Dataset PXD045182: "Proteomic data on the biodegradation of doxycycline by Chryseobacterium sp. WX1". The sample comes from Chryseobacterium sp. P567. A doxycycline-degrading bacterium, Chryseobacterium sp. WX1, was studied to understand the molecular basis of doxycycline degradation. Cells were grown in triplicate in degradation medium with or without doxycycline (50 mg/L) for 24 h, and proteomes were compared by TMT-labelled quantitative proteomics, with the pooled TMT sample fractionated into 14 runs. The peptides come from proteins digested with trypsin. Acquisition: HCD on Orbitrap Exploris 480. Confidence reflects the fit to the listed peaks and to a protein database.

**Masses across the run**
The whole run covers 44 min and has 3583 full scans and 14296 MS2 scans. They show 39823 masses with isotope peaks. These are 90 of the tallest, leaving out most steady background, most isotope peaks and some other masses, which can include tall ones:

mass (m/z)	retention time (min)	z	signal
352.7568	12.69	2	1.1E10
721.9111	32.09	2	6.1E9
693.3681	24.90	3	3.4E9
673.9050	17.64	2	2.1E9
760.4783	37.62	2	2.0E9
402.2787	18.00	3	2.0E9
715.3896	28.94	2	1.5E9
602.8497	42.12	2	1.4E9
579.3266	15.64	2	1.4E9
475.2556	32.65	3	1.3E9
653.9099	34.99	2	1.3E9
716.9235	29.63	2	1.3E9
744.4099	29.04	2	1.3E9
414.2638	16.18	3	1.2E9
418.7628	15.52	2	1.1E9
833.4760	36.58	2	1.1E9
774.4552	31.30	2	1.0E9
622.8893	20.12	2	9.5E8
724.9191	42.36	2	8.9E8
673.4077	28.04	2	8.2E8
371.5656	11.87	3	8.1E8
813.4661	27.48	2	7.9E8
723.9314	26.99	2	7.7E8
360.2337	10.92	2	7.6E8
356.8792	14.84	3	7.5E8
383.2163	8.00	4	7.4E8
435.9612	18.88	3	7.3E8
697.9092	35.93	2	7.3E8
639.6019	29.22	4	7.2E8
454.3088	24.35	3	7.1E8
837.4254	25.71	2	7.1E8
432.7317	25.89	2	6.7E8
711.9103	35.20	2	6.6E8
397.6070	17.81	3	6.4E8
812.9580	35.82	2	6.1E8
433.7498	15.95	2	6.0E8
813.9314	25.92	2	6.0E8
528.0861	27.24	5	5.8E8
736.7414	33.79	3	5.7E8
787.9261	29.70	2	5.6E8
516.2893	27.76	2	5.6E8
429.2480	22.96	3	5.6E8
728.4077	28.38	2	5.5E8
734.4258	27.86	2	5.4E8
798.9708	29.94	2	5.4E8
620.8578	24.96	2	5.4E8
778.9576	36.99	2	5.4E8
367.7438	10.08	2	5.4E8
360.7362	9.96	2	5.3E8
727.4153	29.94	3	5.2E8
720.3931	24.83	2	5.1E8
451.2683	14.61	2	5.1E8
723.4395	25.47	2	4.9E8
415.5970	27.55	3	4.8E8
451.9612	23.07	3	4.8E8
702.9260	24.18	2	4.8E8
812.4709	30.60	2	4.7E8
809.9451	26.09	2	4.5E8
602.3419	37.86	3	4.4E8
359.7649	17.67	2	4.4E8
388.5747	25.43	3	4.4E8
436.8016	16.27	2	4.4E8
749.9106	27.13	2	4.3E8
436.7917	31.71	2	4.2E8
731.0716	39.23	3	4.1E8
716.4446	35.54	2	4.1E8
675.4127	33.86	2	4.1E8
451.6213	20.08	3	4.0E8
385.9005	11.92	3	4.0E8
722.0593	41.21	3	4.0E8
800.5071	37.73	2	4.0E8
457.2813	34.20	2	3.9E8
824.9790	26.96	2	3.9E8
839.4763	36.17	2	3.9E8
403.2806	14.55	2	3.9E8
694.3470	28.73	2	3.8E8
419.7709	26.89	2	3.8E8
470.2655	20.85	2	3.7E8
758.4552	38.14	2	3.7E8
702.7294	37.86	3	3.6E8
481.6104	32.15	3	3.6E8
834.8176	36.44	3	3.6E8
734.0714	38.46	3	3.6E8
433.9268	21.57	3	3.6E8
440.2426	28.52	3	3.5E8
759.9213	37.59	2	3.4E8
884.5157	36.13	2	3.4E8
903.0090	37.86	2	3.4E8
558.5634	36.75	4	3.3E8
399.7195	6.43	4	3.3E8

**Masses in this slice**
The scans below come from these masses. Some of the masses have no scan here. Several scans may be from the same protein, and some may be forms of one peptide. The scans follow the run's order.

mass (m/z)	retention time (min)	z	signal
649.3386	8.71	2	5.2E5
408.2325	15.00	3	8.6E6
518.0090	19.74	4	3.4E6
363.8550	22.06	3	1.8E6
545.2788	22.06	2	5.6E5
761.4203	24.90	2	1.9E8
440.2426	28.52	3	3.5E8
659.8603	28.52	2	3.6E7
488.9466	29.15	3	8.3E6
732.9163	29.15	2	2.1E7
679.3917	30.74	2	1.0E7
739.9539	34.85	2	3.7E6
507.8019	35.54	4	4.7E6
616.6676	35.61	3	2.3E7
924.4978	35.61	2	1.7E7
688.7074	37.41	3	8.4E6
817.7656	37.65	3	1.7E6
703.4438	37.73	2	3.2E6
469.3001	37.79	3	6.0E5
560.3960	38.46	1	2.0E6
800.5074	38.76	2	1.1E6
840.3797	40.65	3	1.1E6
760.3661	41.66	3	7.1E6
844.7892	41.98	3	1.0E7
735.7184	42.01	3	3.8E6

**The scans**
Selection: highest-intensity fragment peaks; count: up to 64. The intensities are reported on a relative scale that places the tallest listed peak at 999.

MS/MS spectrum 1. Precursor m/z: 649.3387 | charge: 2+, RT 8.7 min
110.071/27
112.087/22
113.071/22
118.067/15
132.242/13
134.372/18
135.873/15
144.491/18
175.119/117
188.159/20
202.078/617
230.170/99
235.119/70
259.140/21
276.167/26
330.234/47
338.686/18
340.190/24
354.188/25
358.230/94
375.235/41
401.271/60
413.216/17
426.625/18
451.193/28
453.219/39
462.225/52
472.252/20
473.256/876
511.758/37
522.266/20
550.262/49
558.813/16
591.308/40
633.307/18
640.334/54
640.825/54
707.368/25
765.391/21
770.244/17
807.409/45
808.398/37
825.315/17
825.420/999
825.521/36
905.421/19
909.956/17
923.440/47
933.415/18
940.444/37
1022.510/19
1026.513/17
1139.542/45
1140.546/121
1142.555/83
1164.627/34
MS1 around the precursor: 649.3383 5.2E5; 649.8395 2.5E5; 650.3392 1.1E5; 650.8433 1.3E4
ID: [TMT6plex]-QDPHSEVTR, probability 95%
Peak identities: immonium H (110.071) | immonium R-NH3 (112.087) | y1 (175.119) | intact tag (230.170) | internal-PH (235.119) | y2-NH3 (259.140) | y2 (276.167) | a1 (330.234) | b4²⁺ (354.188) | b1 (358.230) | y3 (375.235) | y7²⁺ (413.216) | internal-PHSE (451.193) | b6-H2O²⁺ (453.219) | b6²⁺ (462.225) | b2 (473.256) | b7²⁺ (511.758) | internal-PHSEV (550.262) | y5 (591.308) | prec-H2O²⁺ (640.334) | prec-NH3²⁺ (640.825) | b4 (707.368) | y7-H2O (807.409) | y7-NH3 (808.398) | y7 (825.420) | b6 (923.440) | y8 (940.444) | b7 (1022.510)

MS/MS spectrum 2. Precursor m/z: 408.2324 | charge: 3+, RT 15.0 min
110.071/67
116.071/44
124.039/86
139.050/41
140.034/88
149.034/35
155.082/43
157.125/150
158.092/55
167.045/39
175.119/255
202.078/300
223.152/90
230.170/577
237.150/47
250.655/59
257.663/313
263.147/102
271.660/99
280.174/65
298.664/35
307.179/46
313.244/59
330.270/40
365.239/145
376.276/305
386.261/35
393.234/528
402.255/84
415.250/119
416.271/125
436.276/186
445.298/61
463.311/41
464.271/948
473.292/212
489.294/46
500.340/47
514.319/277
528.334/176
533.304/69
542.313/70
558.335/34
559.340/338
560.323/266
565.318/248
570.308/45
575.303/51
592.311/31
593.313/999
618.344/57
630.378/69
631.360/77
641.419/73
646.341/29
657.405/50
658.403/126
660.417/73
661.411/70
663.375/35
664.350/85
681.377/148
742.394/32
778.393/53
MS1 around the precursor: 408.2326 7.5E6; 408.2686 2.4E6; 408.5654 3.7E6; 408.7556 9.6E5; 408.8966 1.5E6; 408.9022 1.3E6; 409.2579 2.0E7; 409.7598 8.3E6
ID: [TMT6plex]-YAEANS[Dehydrated]K[TMT6plex], probability 90%
Peak identities: y2²⁺ (223.152) | intact tag (230.170) | y3-NH3²⁺ (271.660) | y3²⁺ (280.174) | y4-NH3²⁺ (307.179) | a1 (365.239) | y1 (376.276) | b1 (393.234) | a2 (436.276) | y2 (445.298) | b2 (464.271) | y3-NH3 (542.313) | y3 (559.340) | a3 (565.318) | b3-H2O (575.303) | b3 (593.313) | y4 (630.378) | b4-H2O (646.341) | b4 (664.350) | y5-NH3 (742.394) | b5 (778.393)

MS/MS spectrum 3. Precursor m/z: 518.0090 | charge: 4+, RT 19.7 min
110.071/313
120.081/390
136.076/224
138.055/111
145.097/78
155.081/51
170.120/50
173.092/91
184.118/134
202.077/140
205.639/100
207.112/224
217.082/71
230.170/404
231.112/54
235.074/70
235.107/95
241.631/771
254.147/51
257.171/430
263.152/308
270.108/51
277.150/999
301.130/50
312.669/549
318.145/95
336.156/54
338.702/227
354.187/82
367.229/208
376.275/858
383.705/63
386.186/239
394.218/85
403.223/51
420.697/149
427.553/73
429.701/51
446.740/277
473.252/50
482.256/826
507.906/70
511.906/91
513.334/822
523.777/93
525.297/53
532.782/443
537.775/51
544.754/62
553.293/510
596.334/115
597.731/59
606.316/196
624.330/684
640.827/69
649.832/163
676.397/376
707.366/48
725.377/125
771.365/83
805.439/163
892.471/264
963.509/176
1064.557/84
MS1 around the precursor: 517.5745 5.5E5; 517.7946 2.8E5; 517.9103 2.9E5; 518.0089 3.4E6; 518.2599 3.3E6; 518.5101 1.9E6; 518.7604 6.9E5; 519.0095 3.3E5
ID: [TMT6plex]-HDAAM[Oxidation]SFTASEYHK[TMT6plex], probability 99%
Peak identities: immonium H (110.071) | immonium F (120.081) | immonium Y (136.076) | internal-TA-CO (145.097) | internal-TA-H2O (155.081) | internal-TA (173.092) | b1²⁺ (184.118) | internal-SF-CO (207.112) | internal-SE (217.082) | intact tag (230.170) | internal-M[Oxidation]S (235.074) | internal-SF (235.107) | b2²⁺ (241.631) | y2²⁺ (257.171) | b3²⁺ (277.150) | internal-YH (301.130) | b4²⁺ (312.669) | internal-SFT-H2O (318.145) | internal-SFT (336.156) | y3²⁺ (338.702) | b1 (367.229) | y1 (376.275) | b5²⁺ (386.186) | y4-H2O²⁺ (394.218) | y4²⁺ (403.223) | b6-H2O²⁺ (420.697) | b6²⁺ (429.701) | y5²⁺ (446.740) | y6-H2O²⁺ (473.252) | b2 (482.256) | y2 (513.334) | y7-H2O²⁺ (523.777) | a3 (525.297) | y7²⁺ (532.782) | b8-H2O²⁺ (544.754) | b3 (553.293) | a4 (596.334) | y8²⁺ (606.316) | b4 (624.330) | y9-H2O²⁺ (640.827) | y9²⁺ (649.832) | y3 (676.397) | b5-CH4SO (707.366) | b5 (771.365) | y4 (805.439) | y5 (892.471) | y6 (963.509) | y7 (1064.557)

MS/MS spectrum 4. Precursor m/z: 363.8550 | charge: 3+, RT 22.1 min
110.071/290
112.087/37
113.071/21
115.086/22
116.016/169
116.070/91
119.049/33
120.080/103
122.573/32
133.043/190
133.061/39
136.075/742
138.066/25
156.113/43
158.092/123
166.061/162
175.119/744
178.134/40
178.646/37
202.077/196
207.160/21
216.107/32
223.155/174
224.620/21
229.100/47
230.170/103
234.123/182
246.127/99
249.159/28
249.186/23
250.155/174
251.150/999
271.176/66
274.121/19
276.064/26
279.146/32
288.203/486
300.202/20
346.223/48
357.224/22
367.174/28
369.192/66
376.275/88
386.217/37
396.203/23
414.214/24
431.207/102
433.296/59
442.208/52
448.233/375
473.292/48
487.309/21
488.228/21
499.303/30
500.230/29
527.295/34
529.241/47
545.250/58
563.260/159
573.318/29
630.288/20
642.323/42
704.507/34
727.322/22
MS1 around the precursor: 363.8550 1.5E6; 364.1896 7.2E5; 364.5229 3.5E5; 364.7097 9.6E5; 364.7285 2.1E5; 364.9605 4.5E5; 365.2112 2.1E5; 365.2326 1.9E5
ID: LHLYDC[Carbamidomethyl]LR, probability 98%
Peak identities: immonium H (110.071) | immonium R-NH3 (112.087) | immonium C(cam) (133.043) | immonium Y (136.075) | y1-NH3 (158.092) | y1 (175.119) | y3-NH3²⁺ (216.107) | a2 (223.155) | y3²⁺ (224.620) | internal-C[Carbamidomethyl]L-CO (246.127) | b2 (251.150) | y2-NH3 (271.176) | internal-C[Carbamidomethyl]L (274.121) | internal-DC[Carbamidomethyl] (276.064) | y2 (288.203) | b3-H2O (346.223) | internal-HLY (414.214) | y3-NH3 (431.207) | y3 (448.233) | a4 (499.303) | b4 (527.295) | internal-HLYD (529.241) | y4-H2O (545.250) | y4 (563.260) | b5 (642.323)

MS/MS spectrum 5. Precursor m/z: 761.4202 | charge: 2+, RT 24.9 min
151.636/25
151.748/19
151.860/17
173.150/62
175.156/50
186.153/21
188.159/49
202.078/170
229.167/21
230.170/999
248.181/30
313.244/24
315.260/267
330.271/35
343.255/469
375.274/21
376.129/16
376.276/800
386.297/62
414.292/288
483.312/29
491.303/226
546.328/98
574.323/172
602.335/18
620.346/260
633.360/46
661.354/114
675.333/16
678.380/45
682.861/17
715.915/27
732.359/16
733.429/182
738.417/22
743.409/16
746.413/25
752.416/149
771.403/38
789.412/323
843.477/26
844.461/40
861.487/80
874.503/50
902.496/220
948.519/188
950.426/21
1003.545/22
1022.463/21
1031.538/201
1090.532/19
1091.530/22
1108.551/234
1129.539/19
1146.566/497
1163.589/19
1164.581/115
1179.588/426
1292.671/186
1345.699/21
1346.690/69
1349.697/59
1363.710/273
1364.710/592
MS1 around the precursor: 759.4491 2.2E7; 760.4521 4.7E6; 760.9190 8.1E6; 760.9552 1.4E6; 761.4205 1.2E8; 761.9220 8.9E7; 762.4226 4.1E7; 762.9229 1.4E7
ID: [TMT6plex]-LAC[Carbamidomethyl]SQIEDK[TMT6plex], probability 99%
Peak identities: intact tag (230.170) | a1 (315.260) | b1 (343.255) | internal-C[Carbamidomethyl]SQ (376.129) | y1 (376.276) | a2 (386.297) | b2 (414.292) | y2 (491.303) | a3 (546.328) | b3 (574.323) | y3-H2O (602.335) | y3 (620.346) | a4 (633.360) | b4 (661.354) | y4 (733.429) | prec-H2O²⁺ (752.416) | b5-H2O (771.403) | b5 (789.412) | y5-H2O (843.477) | y5-NH3 (844.461) | y5 (861.487) | a6 (874.503) | b6 (902.496) | y6 (948.519) | a7 (1003.545) | b7 (1031.538) | y7-H2O (1090.532) | y7-NH3 (1091.530) | y7 (1108.551) | b8-NH3 (1129.539) | b8 (1146.566) | y8 (1179.588)

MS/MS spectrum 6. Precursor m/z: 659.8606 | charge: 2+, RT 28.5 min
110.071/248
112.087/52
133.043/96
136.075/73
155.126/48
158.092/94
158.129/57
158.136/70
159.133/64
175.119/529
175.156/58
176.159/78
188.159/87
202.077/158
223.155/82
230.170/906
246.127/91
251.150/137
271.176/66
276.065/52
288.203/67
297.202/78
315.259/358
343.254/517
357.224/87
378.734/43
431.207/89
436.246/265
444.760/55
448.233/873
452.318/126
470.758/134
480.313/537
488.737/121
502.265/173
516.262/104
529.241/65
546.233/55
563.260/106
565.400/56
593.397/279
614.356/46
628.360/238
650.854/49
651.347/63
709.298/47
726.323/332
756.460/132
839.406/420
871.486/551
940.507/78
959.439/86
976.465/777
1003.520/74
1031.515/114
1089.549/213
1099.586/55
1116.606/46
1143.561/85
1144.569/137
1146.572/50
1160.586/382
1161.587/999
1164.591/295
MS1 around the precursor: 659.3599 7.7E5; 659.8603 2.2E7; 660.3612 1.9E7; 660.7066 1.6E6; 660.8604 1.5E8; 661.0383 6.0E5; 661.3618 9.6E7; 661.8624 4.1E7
Relative to scan 4, this peptide measures about 229.16 Da heavier. The peaks in common include that scan's y1, y2, y3 and y4. Moved by the same mass: scan 4's b2 to 480.313, b4 to 756.460, b5 to 871.486.
ID: [TMT6plex]-LHLYDC[Carbamidomethyl]LR, probability 99%
Peak identities: immonium H (110.071) | immonium R-NH3 (112.087) | immonium C(cam) (133.043) | immonium Y (136.075) | y1-NH3 (158.092) | y1 (175.119) | internal-HL-CO (223.155) | intact tag (230.170) | internal-HL (251.150) | y2-NH3 (271.176) | internal-DC[Carbamidomethyl] (276.065) | y2 (288.203) | a1 (315.259) | b1 (343.254) | b4²⁺ (378.734) | y3-NH3 (431.207) | b5²⁺ (436.246) | y3 (448.233) | a2 (452.318) | b2 (480.313) | y7²⁺ (488.737) | b6²⁺ (516.262) | internal-HLYD (529.241) | y4-NH3 (546.233) | y4 (563.260) | a3 (565.400) | b3 (593.397) | prec-H2O²⁺ (650.854) | prec-NH3²⁺ (651.347) | y5-NH3 (709.298) | y5 (726.323) | b4 (756.460) | y6 (839.406) | b5 (871.486) | y7-NH3 (959.439) | y7 (976.465) | a6 (1003.520) | b6 (1031.515)

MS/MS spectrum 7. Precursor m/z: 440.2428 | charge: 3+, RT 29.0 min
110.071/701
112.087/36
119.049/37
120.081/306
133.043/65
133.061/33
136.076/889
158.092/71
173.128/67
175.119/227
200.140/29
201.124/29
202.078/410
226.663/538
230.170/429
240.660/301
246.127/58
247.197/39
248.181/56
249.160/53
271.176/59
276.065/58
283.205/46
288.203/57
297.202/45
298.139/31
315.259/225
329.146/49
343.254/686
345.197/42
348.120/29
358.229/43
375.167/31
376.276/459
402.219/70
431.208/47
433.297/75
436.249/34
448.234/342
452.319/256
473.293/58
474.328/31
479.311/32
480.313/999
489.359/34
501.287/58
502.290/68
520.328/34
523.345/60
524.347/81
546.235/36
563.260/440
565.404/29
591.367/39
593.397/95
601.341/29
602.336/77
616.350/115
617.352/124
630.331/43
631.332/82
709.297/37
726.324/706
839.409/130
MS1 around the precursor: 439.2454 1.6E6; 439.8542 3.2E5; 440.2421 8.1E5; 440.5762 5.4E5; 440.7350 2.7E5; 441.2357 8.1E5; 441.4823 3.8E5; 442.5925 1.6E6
The same neutral mass as scan 6, in a different charge state. The peaks in common include scan 6's b3, b5²⁺, y1, y2, y3, y4, y5 and y6.
ID: [TMT6plex]-LHLYDC[Carbamidomethyl]LR, probability 99%
Peak identities: immonium H (110.071) | immonium R-NH3 (112.087) | immonium C(cam) (133.043) | immonium Y (136.076) | y1-NH3 (158.092) | y1 (175.119) | intact tag (230.170) | b2²⁺ (240.660) | y2-NH3 (271.176) | internal-DC[Carbamidomethyl] (276.065) | y2 (288.203) | b3²⁺ (297.202) | a1 (315.259) | b1 (343.254) | y3-NH3 (431.208) | b5²⁺ (436.249) | y3 (448.234) | a2 (452.319) | b2 (480.313) | y4-NH3 (546.235) | y4 (563.260) | a3 (565.404) | b3 (593.397) | y5-NH3 (709.297) | y5 (726.324) | y6 (839.409)

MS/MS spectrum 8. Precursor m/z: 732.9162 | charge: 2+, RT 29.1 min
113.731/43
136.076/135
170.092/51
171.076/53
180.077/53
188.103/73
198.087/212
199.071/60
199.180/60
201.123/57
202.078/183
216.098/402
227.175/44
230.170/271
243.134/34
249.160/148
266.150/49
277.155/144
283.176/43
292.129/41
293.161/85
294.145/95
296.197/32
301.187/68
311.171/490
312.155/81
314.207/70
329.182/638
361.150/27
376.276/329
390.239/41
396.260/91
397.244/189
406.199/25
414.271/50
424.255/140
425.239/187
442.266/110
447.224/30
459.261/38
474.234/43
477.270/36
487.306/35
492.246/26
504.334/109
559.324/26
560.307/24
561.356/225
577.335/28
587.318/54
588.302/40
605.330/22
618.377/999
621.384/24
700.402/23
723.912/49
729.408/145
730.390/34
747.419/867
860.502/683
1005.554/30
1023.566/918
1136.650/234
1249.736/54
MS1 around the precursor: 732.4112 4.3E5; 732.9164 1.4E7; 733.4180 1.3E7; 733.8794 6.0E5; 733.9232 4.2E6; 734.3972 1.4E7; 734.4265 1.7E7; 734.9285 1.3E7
ID: QSLIYLEGGQK[TMT6plex], probability 99%
Peak identities: immonium Y (136.076) | a2 (188.103) | b2-H2O (198.087) | b2-NH3 (199.071) | internal-LI-CO (199.180) | internal-SL (201.123) | b2 (216.098) | internal-LI (227.175) | intact tag (230.170) | internal-LE (243.134) | internal-IY-CO (249.160) | internal-IY (277.155) | internal-SLI-H2O (296.197) | a3 (301.187) | b3-H2O (311.171) | b3-NH3 (312.155) | internal-SLI (314.207) | b3 (329.182) | y1 (376.276) | internal-LIY (390.239) | internal-YLE (406.199) | a4 (414.271) | b4-H2O (424.255) | b4-NH3 (425.239) | b4 (442.266) | internal-SLIY (477.270) | y2-NH3 (487.306) | y2 (504.334) | y3 (561.356) | a5 (577.335) | b5-H2O (587.318) | b5-NH3 (588.302) | b5 (605.330) | y4 (618.377) | b6-H2O (700.402) | prec-H2O²⁺ (723.912) | y5-H2O (729.408) | y5-NH3 (730.390) | y5 (747.419) | y6 (860.502) | y7-H2O (1005.554) | y7 (1023.566) | y8 (1136.650) | y9 (1249.736)

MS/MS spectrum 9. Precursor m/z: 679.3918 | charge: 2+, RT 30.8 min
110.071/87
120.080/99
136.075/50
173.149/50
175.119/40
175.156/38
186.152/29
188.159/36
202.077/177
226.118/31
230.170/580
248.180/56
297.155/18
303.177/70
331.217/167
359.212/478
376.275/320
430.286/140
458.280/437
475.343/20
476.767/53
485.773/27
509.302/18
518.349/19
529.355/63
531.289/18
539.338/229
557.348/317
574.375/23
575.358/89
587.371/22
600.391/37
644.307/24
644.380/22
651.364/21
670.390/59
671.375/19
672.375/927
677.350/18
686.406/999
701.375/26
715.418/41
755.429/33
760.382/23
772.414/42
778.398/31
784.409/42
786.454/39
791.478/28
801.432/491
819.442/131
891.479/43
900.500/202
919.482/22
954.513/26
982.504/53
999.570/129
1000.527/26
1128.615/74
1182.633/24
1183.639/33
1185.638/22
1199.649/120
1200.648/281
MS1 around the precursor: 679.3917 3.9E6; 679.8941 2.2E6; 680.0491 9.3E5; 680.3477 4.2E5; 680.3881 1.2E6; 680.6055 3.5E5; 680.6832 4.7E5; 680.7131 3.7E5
ID: [TMT6plex]-EVVN[Deamidated]FYK[TMT6plex], probability 99%
Peak identities: immonium F (120.080) | immonium Y (136.075) | intact tag (230.170) | a1 (331.217) | b1 (359.212) | y1 (376.275) | a2 (430.286) | b2 (458.280) | a3 (529.355) | y2 (539.338) | b3 (557.348) | a4 (644.380) | prec-H2O²⁺ (670.390) | b4 (672.375) | y3 (686.406) | y4-NH3 (784.409) | y4 (801.432) | b5 (819.442) | y5 (900.500) | a6 (954.513) | b6 (982.504) | y6 (999.570)

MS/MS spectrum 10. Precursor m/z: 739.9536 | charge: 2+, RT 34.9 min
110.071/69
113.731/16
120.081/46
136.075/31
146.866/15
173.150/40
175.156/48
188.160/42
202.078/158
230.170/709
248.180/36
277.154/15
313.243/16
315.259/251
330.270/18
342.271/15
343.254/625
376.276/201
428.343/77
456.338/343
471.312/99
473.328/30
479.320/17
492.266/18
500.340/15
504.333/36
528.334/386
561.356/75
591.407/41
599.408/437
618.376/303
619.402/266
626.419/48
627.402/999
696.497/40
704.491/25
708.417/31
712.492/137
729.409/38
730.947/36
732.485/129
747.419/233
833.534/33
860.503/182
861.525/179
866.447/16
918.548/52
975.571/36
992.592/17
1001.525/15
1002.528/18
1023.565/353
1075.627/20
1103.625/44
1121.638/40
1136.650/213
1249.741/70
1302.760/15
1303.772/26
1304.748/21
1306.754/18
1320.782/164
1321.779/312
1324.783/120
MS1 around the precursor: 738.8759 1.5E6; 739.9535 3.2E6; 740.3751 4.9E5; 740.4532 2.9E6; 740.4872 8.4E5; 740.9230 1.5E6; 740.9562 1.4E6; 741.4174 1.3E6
Relative to scan 8, the neutral mass is about 14.07 Da heavier. Shared peaks include scan 8's y1, y2, y3, y4, y5, y6, y7 and y8. Moved by the same mass: that scan's b3 to 343.254 (b1 here), b4 to 456.338 (b2 here), b5 to 619.402 (b3 here).
ID: [TMT6plex]-LIYLEGGQK[TMT6plex], probability 99%
Peak identities: immonium Y (136.075) | intact tag (230.170) | internal-IY (277.154) | a1 (315.259) | b1 (343.254) | y1 (376.276) | a2 (428.343) | b2 (456.338) | y2 (504.333) | y3 (561.356) | a3 (591.407) | y4 (618.376) | b3 (619.402) | a4 (704.491) | y5-H2O (729.409) | prec-H2O²⁺ (730.947) | b4 (732.485) | y5 (747.419) | a5 (833.534) | y6 (860.503) | b5 (861.525) | b6 (918.548) | b7 (975.571) | y7 (1023.565) | a8 (1075.627) | b8 (1103.625) | y8 (1136.650)

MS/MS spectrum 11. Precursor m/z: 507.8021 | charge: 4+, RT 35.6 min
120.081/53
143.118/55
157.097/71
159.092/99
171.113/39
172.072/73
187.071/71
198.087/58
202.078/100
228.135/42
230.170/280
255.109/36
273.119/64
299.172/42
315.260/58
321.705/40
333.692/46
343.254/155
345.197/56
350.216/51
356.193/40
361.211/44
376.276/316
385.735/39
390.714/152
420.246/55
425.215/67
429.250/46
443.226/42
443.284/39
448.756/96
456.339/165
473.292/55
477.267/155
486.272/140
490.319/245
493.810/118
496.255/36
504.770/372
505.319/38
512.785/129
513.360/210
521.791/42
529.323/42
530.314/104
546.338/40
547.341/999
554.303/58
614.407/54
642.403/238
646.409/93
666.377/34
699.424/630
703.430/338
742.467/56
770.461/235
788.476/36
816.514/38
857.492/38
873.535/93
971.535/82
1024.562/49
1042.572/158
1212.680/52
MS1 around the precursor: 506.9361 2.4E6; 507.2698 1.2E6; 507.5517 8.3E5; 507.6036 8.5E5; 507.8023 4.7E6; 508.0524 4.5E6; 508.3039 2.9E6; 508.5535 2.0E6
ID: [TMT6plex]-IIGEGASGGALGIGVGNK[TMT6plex], probability 99%
Peak identities: internal-IG-CO (143.118) | internal-GV (157.097) | internal-IG (171.113) | internal-GN (172.072) | internal-GE (187.071) | internal-GIG (228.135) | intact tag (230.170) | internal-GASG (273.119) | internal-GGAL (299.172) | a1 (315.260) | b1 (343.254) | y1 (376.276) | b2 (456.339) | y2-NH3 (473.292) | y2 (490.319) | y8²⁺ (493.810) | b3 (513.360) | y3-NH3 (530.314) | y3 (547.341) | a4 (614.407) | b4 (642.403) | y4 (646.409) | b5 (699.424) | y5 (703.430) | a6 (742.467) | b6 (770.461) | y6 (816.514) | b7 (857.492) | y7 (873.535) | b9 (971.535) | b10-H2O (1024.562) | b10 (1042.572) | b12 (1212.680)

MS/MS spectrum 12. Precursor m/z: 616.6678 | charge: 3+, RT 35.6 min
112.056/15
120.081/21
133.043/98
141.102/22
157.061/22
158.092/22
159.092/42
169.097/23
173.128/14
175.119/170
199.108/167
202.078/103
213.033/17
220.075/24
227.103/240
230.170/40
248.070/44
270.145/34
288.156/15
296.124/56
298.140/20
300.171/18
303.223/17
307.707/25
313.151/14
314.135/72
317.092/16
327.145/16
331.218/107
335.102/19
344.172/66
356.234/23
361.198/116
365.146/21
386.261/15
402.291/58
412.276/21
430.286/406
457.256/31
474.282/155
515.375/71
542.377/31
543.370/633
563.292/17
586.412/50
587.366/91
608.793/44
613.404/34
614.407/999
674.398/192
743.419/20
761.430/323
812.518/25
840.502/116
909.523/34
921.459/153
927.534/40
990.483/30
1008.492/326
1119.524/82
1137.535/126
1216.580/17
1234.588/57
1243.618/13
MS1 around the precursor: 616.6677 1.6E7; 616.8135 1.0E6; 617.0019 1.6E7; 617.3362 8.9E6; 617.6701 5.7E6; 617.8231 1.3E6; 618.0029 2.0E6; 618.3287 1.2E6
ID: [TMT6plex]-TVIAPESC[Carbamidomethyl]SSILWR, probability 99%
Peak identities: immonium C(cam) (133.043) | internal-AP-CO (141.102) | y1-NH3 (158.092) | immonium W (159.092) | internal-AP (169.097) | y1 (175.119) | internal-PE-CO (199.108) | internal-SC[Carbamidomethyl]-CO (220.075) | internal-PE (227.103) | intact tag (230.170) | internal-SC[Carbamidomethyl] (248.070) | internal-SSI-H2O (270.145) | internal-SSI (288.156) | internal-PES-H2O (296.124) | internal-APE (298.140) | internal-LW (300.171) | a1 (303.223) | internal-PES (314.135) | internal-SC[Carbamidomethyl]S-H2O (317.092) | b1 (331.218) | internal-SC[Carbamidomethyl]S (335.102) | y2-NH3 (344.172) | y2 (361.198) | a2 (402.291) | b2-H2O (412.276) | b2 (430.286) | y3-NH3 (457.256) | y3 (474.282) | a3 (515.375) | b3 (543.370) | a4 (586.412) | y4 (587.366) | y10-H2O²⁺ (608.793) | b4 (614.407) | y5 (674.398) | y6-H2O (743.419) | y6 (761.430) | b6 (840.502) | b7-H2O (909.523) | y7 (921.459) | b7 (927.534) | y8-H2O (990.483) | y8 (1008.492) | y9-H2O (1119.524) | y9 (1137.535) | y10-H2O (1216.580) | y10 (1234.588) | b10-H2O (1243.618)

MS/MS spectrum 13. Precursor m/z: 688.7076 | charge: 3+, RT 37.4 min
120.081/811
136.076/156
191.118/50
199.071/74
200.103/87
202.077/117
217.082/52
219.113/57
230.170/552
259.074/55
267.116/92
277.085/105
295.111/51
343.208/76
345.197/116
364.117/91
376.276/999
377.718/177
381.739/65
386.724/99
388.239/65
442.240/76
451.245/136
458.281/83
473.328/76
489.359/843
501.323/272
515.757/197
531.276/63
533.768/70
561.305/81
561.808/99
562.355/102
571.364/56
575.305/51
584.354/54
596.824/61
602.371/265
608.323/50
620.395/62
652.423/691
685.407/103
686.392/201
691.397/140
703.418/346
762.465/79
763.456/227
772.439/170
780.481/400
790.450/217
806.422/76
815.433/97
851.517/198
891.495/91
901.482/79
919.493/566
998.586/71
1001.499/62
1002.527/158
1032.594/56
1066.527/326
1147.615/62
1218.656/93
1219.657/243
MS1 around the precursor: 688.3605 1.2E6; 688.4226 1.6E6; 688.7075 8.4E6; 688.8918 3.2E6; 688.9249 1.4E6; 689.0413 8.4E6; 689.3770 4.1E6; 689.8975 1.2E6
ID: [TMT6plex]-TGITTSEM[Oxidation]FAQYLK[TMT6plex], probability 99%
Peak identities: immonium F (120.081) | immonium Y (136.076) | internal-FA-CO (191.118) | internal-SE-H2O (199.071) | internal-AQ (200.103) | internal-SE (217.082) | internal-FA (219.113) | intact tag (230.170) | internal-EM[Oxidation]-H2O (259.074) | internal-M[Oxidation]F-CO (267.116) | internal-EM[Oxidation] (277.085) | internal-M[Oxidation]F (295.111) | internal-SEM[Oxidation] (364.117) | y1 (376.276) | b2 (388.239) | a3 (473.328) | y2 (489.359) | b3 (501.323) | b4 (602.371) | y3 (652.423) | b5-H2O (685.407) | b5 (703.418) | y4-H2O (762.465) | y4-NH3 (763.456) | b6-H2O (772.439) | y4 (780.481) | b6 (790.450) | y5 (851.517) | a7 (891.495) | b7-H2O (901.482) | b7 (919.493) | y6 (998.586) | b8-CH4SO (1002.527) | b8 (1066.527)

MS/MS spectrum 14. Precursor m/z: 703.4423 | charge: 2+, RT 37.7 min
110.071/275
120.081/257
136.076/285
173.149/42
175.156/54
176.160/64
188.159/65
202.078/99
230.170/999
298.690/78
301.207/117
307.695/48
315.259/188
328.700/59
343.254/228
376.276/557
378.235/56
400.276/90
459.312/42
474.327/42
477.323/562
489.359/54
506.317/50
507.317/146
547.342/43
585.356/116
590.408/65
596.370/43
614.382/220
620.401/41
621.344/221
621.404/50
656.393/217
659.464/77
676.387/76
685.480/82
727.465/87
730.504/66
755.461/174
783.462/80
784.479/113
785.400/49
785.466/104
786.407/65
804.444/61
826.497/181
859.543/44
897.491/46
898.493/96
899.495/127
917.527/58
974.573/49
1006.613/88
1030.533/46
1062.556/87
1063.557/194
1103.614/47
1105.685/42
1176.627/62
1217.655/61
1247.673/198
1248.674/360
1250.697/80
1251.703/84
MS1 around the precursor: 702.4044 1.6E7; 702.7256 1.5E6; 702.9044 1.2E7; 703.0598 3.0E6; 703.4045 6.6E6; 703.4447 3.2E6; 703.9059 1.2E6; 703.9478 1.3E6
ID: [TMT6plex]-AVFEAGLLK[TMT6plex], probability 99%
Peak identities: immonium F (120.081) | intact tag (230.170) | b1 (301.207) | y1 (376.276) | b2 (400.276) | y2 (489.359) | b3 (547.342) | y4 (659.464) | b4 (676.387) | y5 (730.504) | b6 (804.444) | y6 (859.543) | b7 (917.527) | y7 (1006.613) | y8 (1105.685)

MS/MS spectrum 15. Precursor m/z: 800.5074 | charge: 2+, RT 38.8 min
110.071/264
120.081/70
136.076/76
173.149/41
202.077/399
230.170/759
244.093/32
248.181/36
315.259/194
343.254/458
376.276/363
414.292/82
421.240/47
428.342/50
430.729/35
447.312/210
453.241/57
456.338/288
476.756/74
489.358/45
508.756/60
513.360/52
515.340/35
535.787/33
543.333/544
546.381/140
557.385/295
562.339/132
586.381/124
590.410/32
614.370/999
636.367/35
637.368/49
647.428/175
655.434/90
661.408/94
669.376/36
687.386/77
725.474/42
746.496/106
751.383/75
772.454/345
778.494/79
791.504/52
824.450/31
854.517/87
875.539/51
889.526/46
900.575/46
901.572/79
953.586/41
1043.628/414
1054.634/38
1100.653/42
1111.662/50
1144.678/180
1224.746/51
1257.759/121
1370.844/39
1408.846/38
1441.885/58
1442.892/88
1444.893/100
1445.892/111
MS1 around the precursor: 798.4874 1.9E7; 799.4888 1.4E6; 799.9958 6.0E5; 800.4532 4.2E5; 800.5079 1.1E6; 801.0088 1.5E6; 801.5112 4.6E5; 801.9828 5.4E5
ID: [TMT6plex]-LITPAEVTGIK[TMT6plex], probability 99%
Peak identities: intact tag (230.170) | a1 (315.259) | b1 (343.254) | y1 (376.276) | a2 (428.342) | b2 (456.338) | y2 (489.358) | y3 (546.381) | b3 (557.385) | y4 (647.428) | b5 (725.474) | y5 (746.496) | prec-H2O²⁺ (791.504) | b6 (854.517) | y6 (875.539) | b7 (953.586) | y8 (1043.628) | b8 (1054.634) | b9 (1111.662) | y9 (1144.678) | b10 (1224.746) | y10 (1257.759)

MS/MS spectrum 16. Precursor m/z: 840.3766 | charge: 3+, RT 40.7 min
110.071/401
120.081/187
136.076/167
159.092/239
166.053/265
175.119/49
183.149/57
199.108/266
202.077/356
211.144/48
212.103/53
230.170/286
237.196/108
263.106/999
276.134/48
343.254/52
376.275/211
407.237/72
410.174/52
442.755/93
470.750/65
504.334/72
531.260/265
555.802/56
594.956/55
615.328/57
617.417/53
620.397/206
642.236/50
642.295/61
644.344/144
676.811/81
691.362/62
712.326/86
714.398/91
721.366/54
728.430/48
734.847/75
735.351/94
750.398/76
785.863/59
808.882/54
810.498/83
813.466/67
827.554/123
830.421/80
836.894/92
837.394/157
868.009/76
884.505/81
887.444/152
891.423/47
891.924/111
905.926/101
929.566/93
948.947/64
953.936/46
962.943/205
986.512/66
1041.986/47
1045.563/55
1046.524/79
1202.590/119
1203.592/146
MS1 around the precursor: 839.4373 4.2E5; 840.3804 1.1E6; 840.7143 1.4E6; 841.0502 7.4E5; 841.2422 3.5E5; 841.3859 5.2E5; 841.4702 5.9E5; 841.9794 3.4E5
ID: [TMT6plex]-GEDLWGVTDHEFGHNWFPM[Oxidation], probability 90%
Peak identities: immonium H (110.071) | immonium F (120.081) | immonium W (159.092) | y1 (166.053) | y2-CH4SO (199.108) | intact tag (230.170) | y2 (263.106) | y3 (410.174) | b3 (531.260) | b4 (644.344) | b11²⁺ (734.847) | b11²⁺ 13C (735.351) | b5 (830.421) | b13²⁺ (836.894) | b13²⁺ 13C (837.394) | b6 (887.444) | b15-NH3²⁺ (953.936) | b7 (986.512) | b9 (1202.590) | b9 13C (1203.592)

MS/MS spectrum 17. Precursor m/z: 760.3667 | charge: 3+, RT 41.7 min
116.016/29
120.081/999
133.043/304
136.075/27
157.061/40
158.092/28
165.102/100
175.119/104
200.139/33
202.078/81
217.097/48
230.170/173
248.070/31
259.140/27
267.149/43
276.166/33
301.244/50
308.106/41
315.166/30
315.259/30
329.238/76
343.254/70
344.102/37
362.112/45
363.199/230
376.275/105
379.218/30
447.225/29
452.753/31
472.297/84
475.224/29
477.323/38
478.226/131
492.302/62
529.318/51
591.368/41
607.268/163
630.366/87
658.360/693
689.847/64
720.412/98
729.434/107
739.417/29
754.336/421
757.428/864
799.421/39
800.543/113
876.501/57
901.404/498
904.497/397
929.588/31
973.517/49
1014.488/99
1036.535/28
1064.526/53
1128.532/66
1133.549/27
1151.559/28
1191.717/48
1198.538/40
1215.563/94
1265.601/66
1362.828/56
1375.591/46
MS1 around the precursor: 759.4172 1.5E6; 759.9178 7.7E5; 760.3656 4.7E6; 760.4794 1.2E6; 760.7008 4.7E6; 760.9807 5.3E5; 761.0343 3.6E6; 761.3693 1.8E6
ID: [TMT6plex]-IEGEVFC[Carbamidomethyl]SNLFFEDSTR, probability 99%
Peak identities: immonium F (120.081) | immonium C(cam) (133.043) | y1-NH3 (158.092) | y1 (175.119) | intact tag (230.170) | internal-C[Carbamidomethyl]S (248.070) | y2-NH3 (259.140) | y2 (276.166) | internal-FC[Carbamidomethyl] (308.106) | internal-SNL (315.166) | a1 (315.259) | b1 (343.254) | internal-C[Carbamidomethyl]SN-H2O (344.102) | internal-C[Carbamidomethyl]SN (362.112) | y3 (363.199) | b2 (472.297) | y4 (478.226) | b3 (529.318) | y5 (607.268) | a4 (630.366) | b4 (658.360) | a5 (729.434) | b5-H2O (739.417) | y6 (754.336) | b5 (757.428) | a6 (876.501) | y7 (901.404) | b6 (904.497) | y8 (1014.488) | a7 (1036.535) | b7 (1064.526) | y9 (1128.532) | b8-H2O (1133.549) | b8 (1151.559) | y10-NH3 (1198.538) | y10 (1215.563) | b9 (1265.601) | y11 (1375.591)

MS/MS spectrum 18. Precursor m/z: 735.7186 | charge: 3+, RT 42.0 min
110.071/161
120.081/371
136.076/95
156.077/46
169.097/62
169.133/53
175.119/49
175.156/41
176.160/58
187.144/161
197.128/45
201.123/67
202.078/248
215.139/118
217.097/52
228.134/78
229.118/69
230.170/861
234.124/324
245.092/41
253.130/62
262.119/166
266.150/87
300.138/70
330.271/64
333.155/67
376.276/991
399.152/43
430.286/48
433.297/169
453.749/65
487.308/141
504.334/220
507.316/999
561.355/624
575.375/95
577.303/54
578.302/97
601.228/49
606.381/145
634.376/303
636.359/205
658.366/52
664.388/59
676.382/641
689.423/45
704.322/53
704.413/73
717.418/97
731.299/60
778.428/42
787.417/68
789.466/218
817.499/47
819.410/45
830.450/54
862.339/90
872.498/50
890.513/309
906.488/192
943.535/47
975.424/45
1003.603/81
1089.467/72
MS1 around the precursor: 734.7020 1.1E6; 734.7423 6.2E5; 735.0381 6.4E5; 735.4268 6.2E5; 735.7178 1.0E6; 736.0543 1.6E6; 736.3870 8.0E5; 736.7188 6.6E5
ID: NFADDPAMIGGLITLDGQK[TMT6plex], probability 99%
Peak identities: immonium F (120.081) | internal-PA (169.097) | internal-IT-CO (187.144) | internal-IT-H2O (197.128) | internal-LD-CO (201.123) | internal-IT (215.139) | internal-IGG (228.134) | internal-LD (229.118) | intact tag (230.170) | a2 (234.124) | b2-NH3 (245.092) | b2 (262.119) | internal-PAM (300.138) | b3 (333.155) | y1 (376.276) | internal-ADDP (399.152) | y2-NH3 (487.308) | y2 (504.334) | y3 (561.355) | y4-H2O (658.366) | y4 (676.382) | b7 (731.299) | y5 (789.466) | b8 (862.339) | y6-H2O (872.498) | y6 (890.513) | b9 (975.424) | y7 (1003.603) | b11 (1089.467)

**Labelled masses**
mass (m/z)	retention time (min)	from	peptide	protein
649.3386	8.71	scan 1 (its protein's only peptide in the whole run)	[TMT6plex]-QDPHSEVTR	Tetratricopeptide repeat protein (A0A411DJ16) (rests on one peptide)
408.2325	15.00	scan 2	[TMT6plex]-YAEANS[Dehydrated]K[TMT6plex]	TlpA family protein disulfide reductase (A0A411DI17)
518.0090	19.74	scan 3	[TMT6plex]-HDAAM[Oxidation]SFTASEYHK[TMT6plex]	pyrB
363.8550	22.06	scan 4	LHLYDC[Carbamidomethyl]LR	asparagine synthase (glutamine-hydrolyzing) (A0A411DQ89)
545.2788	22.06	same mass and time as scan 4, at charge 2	LHLYDC[Carbamidomethyl]LR	asparagine synthase (glutamine-hydrolyzing) (A0A411DQ89)
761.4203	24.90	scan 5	[TMT6plex]-LAC[Carbamidomethyl]SQIEDK[TMT6plex]	accA
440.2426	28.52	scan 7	[TMT6plex]-LHLYDC[Carbamidomethyl]LR	asparagine synthase (glutamine-hydrolyzing) (A0A411DQ89)
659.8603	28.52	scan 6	[TMT6plex]-LHLYDC[Carbamidomethyl]LR	asparagine synthase (glutamine-hydrolyzing) (A0A411DQ89)
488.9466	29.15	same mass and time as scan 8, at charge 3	QSLIYLEGGQK[TMT6plex]	TlpA family protein disulfide reductase (A0A411DI17)
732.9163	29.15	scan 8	QSLIYLEGGQK[TMT6plex]	TlpA family protein disulfide reductase (A0A411DI17)
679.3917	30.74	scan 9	[TMT6plex]-EVVN[Deamidated]FYK[TMT6plex]	TlpA family protein disulfide reductase (A0A411DI17)
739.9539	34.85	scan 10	[TMT6plex]-LIYLEGGQK[TMT6plex]	TlpA family protein disulfide reductase (A0A411DI17)
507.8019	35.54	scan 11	[TMT6plex]-IIGEGASGGALGIGVGNK[TMT6plex]	accA
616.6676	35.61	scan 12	[TMT6plex]-TVIAPESC[Carbamidomethyl]SSILWR	accA
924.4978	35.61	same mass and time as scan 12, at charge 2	[TMT6plex]-TVIAPESC[Carbamidomethyl]SSILWR	accA
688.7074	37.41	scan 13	[TMT6plex]-TGITTSEM[Oxidation]FAQYLK[TMT6plex]	TlpA family protein disulfide reductase (A0A411DI17)
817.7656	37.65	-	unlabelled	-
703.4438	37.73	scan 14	[TMT6plex]-AVFEAGLLK[TMT6plex]	Ferredoxin--NADP reductase (A0A411DQ48)
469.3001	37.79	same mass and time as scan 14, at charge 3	[TMT6plex]-AVFEAGLLK[TMT6plex]	Ferredoxin--NADP reductase (A0A411DQ48)
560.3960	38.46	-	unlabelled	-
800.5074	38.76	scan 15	[TMT6plex]-LITPAEVTGIK[TMT6plex]	Ferredoxin--NADP reductase (A0A411DQ48)
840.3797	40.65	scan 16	[TMT6plex]-GEDLWGVTDHEFGHNWFPM[Oxidation]	M1 family peptidase (A0A411DSL7)
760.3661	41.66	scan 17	[TMT6plex]-IEGEVFC[Carbamidomethyl]SNLFFEDSTR	pyrB
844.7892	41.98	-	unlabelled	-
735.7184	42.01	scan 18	NFADDPAMIGGLITLDGQK[TMT6plex]	accA

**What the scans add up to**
- Scans 2, 8, 9, 10 and 13: 5 peptides of TlpA family protein disulfide reductase (EU348_02095, A0A411DI17, Chryseobacterium indologenes). These scans cover residues 80-90, 246-252, 255-268 and 381-387 of its 513 residues.
- Scans 3 and 17: 2 peptides of Aspartate carbamoyltransferase (pyrB, A0AAD0YT14, Chryseobacterium indologenes). These scans cover residues 30-46 and 214-227 of its 296 residues.
- Scans 5, 11, 12 and 18: 4 peptides of Acetyl-coenzyme A carboxylase carboxyl transferase subunit alpha (accA, A0A411DHZ3, Chryseobacterium indologenes). These scans cover residues 33-41, 91-109, 196-213 and 223-236 of its 318 residues.
- Scans 14 and 15: 2 peptides of Ferredoxin--NADP reductase (EU348_15390, A0A411DQ48, Chryseobacterium indologenes). These scans cover residues 18-26 and 207-217 of its 351 residues.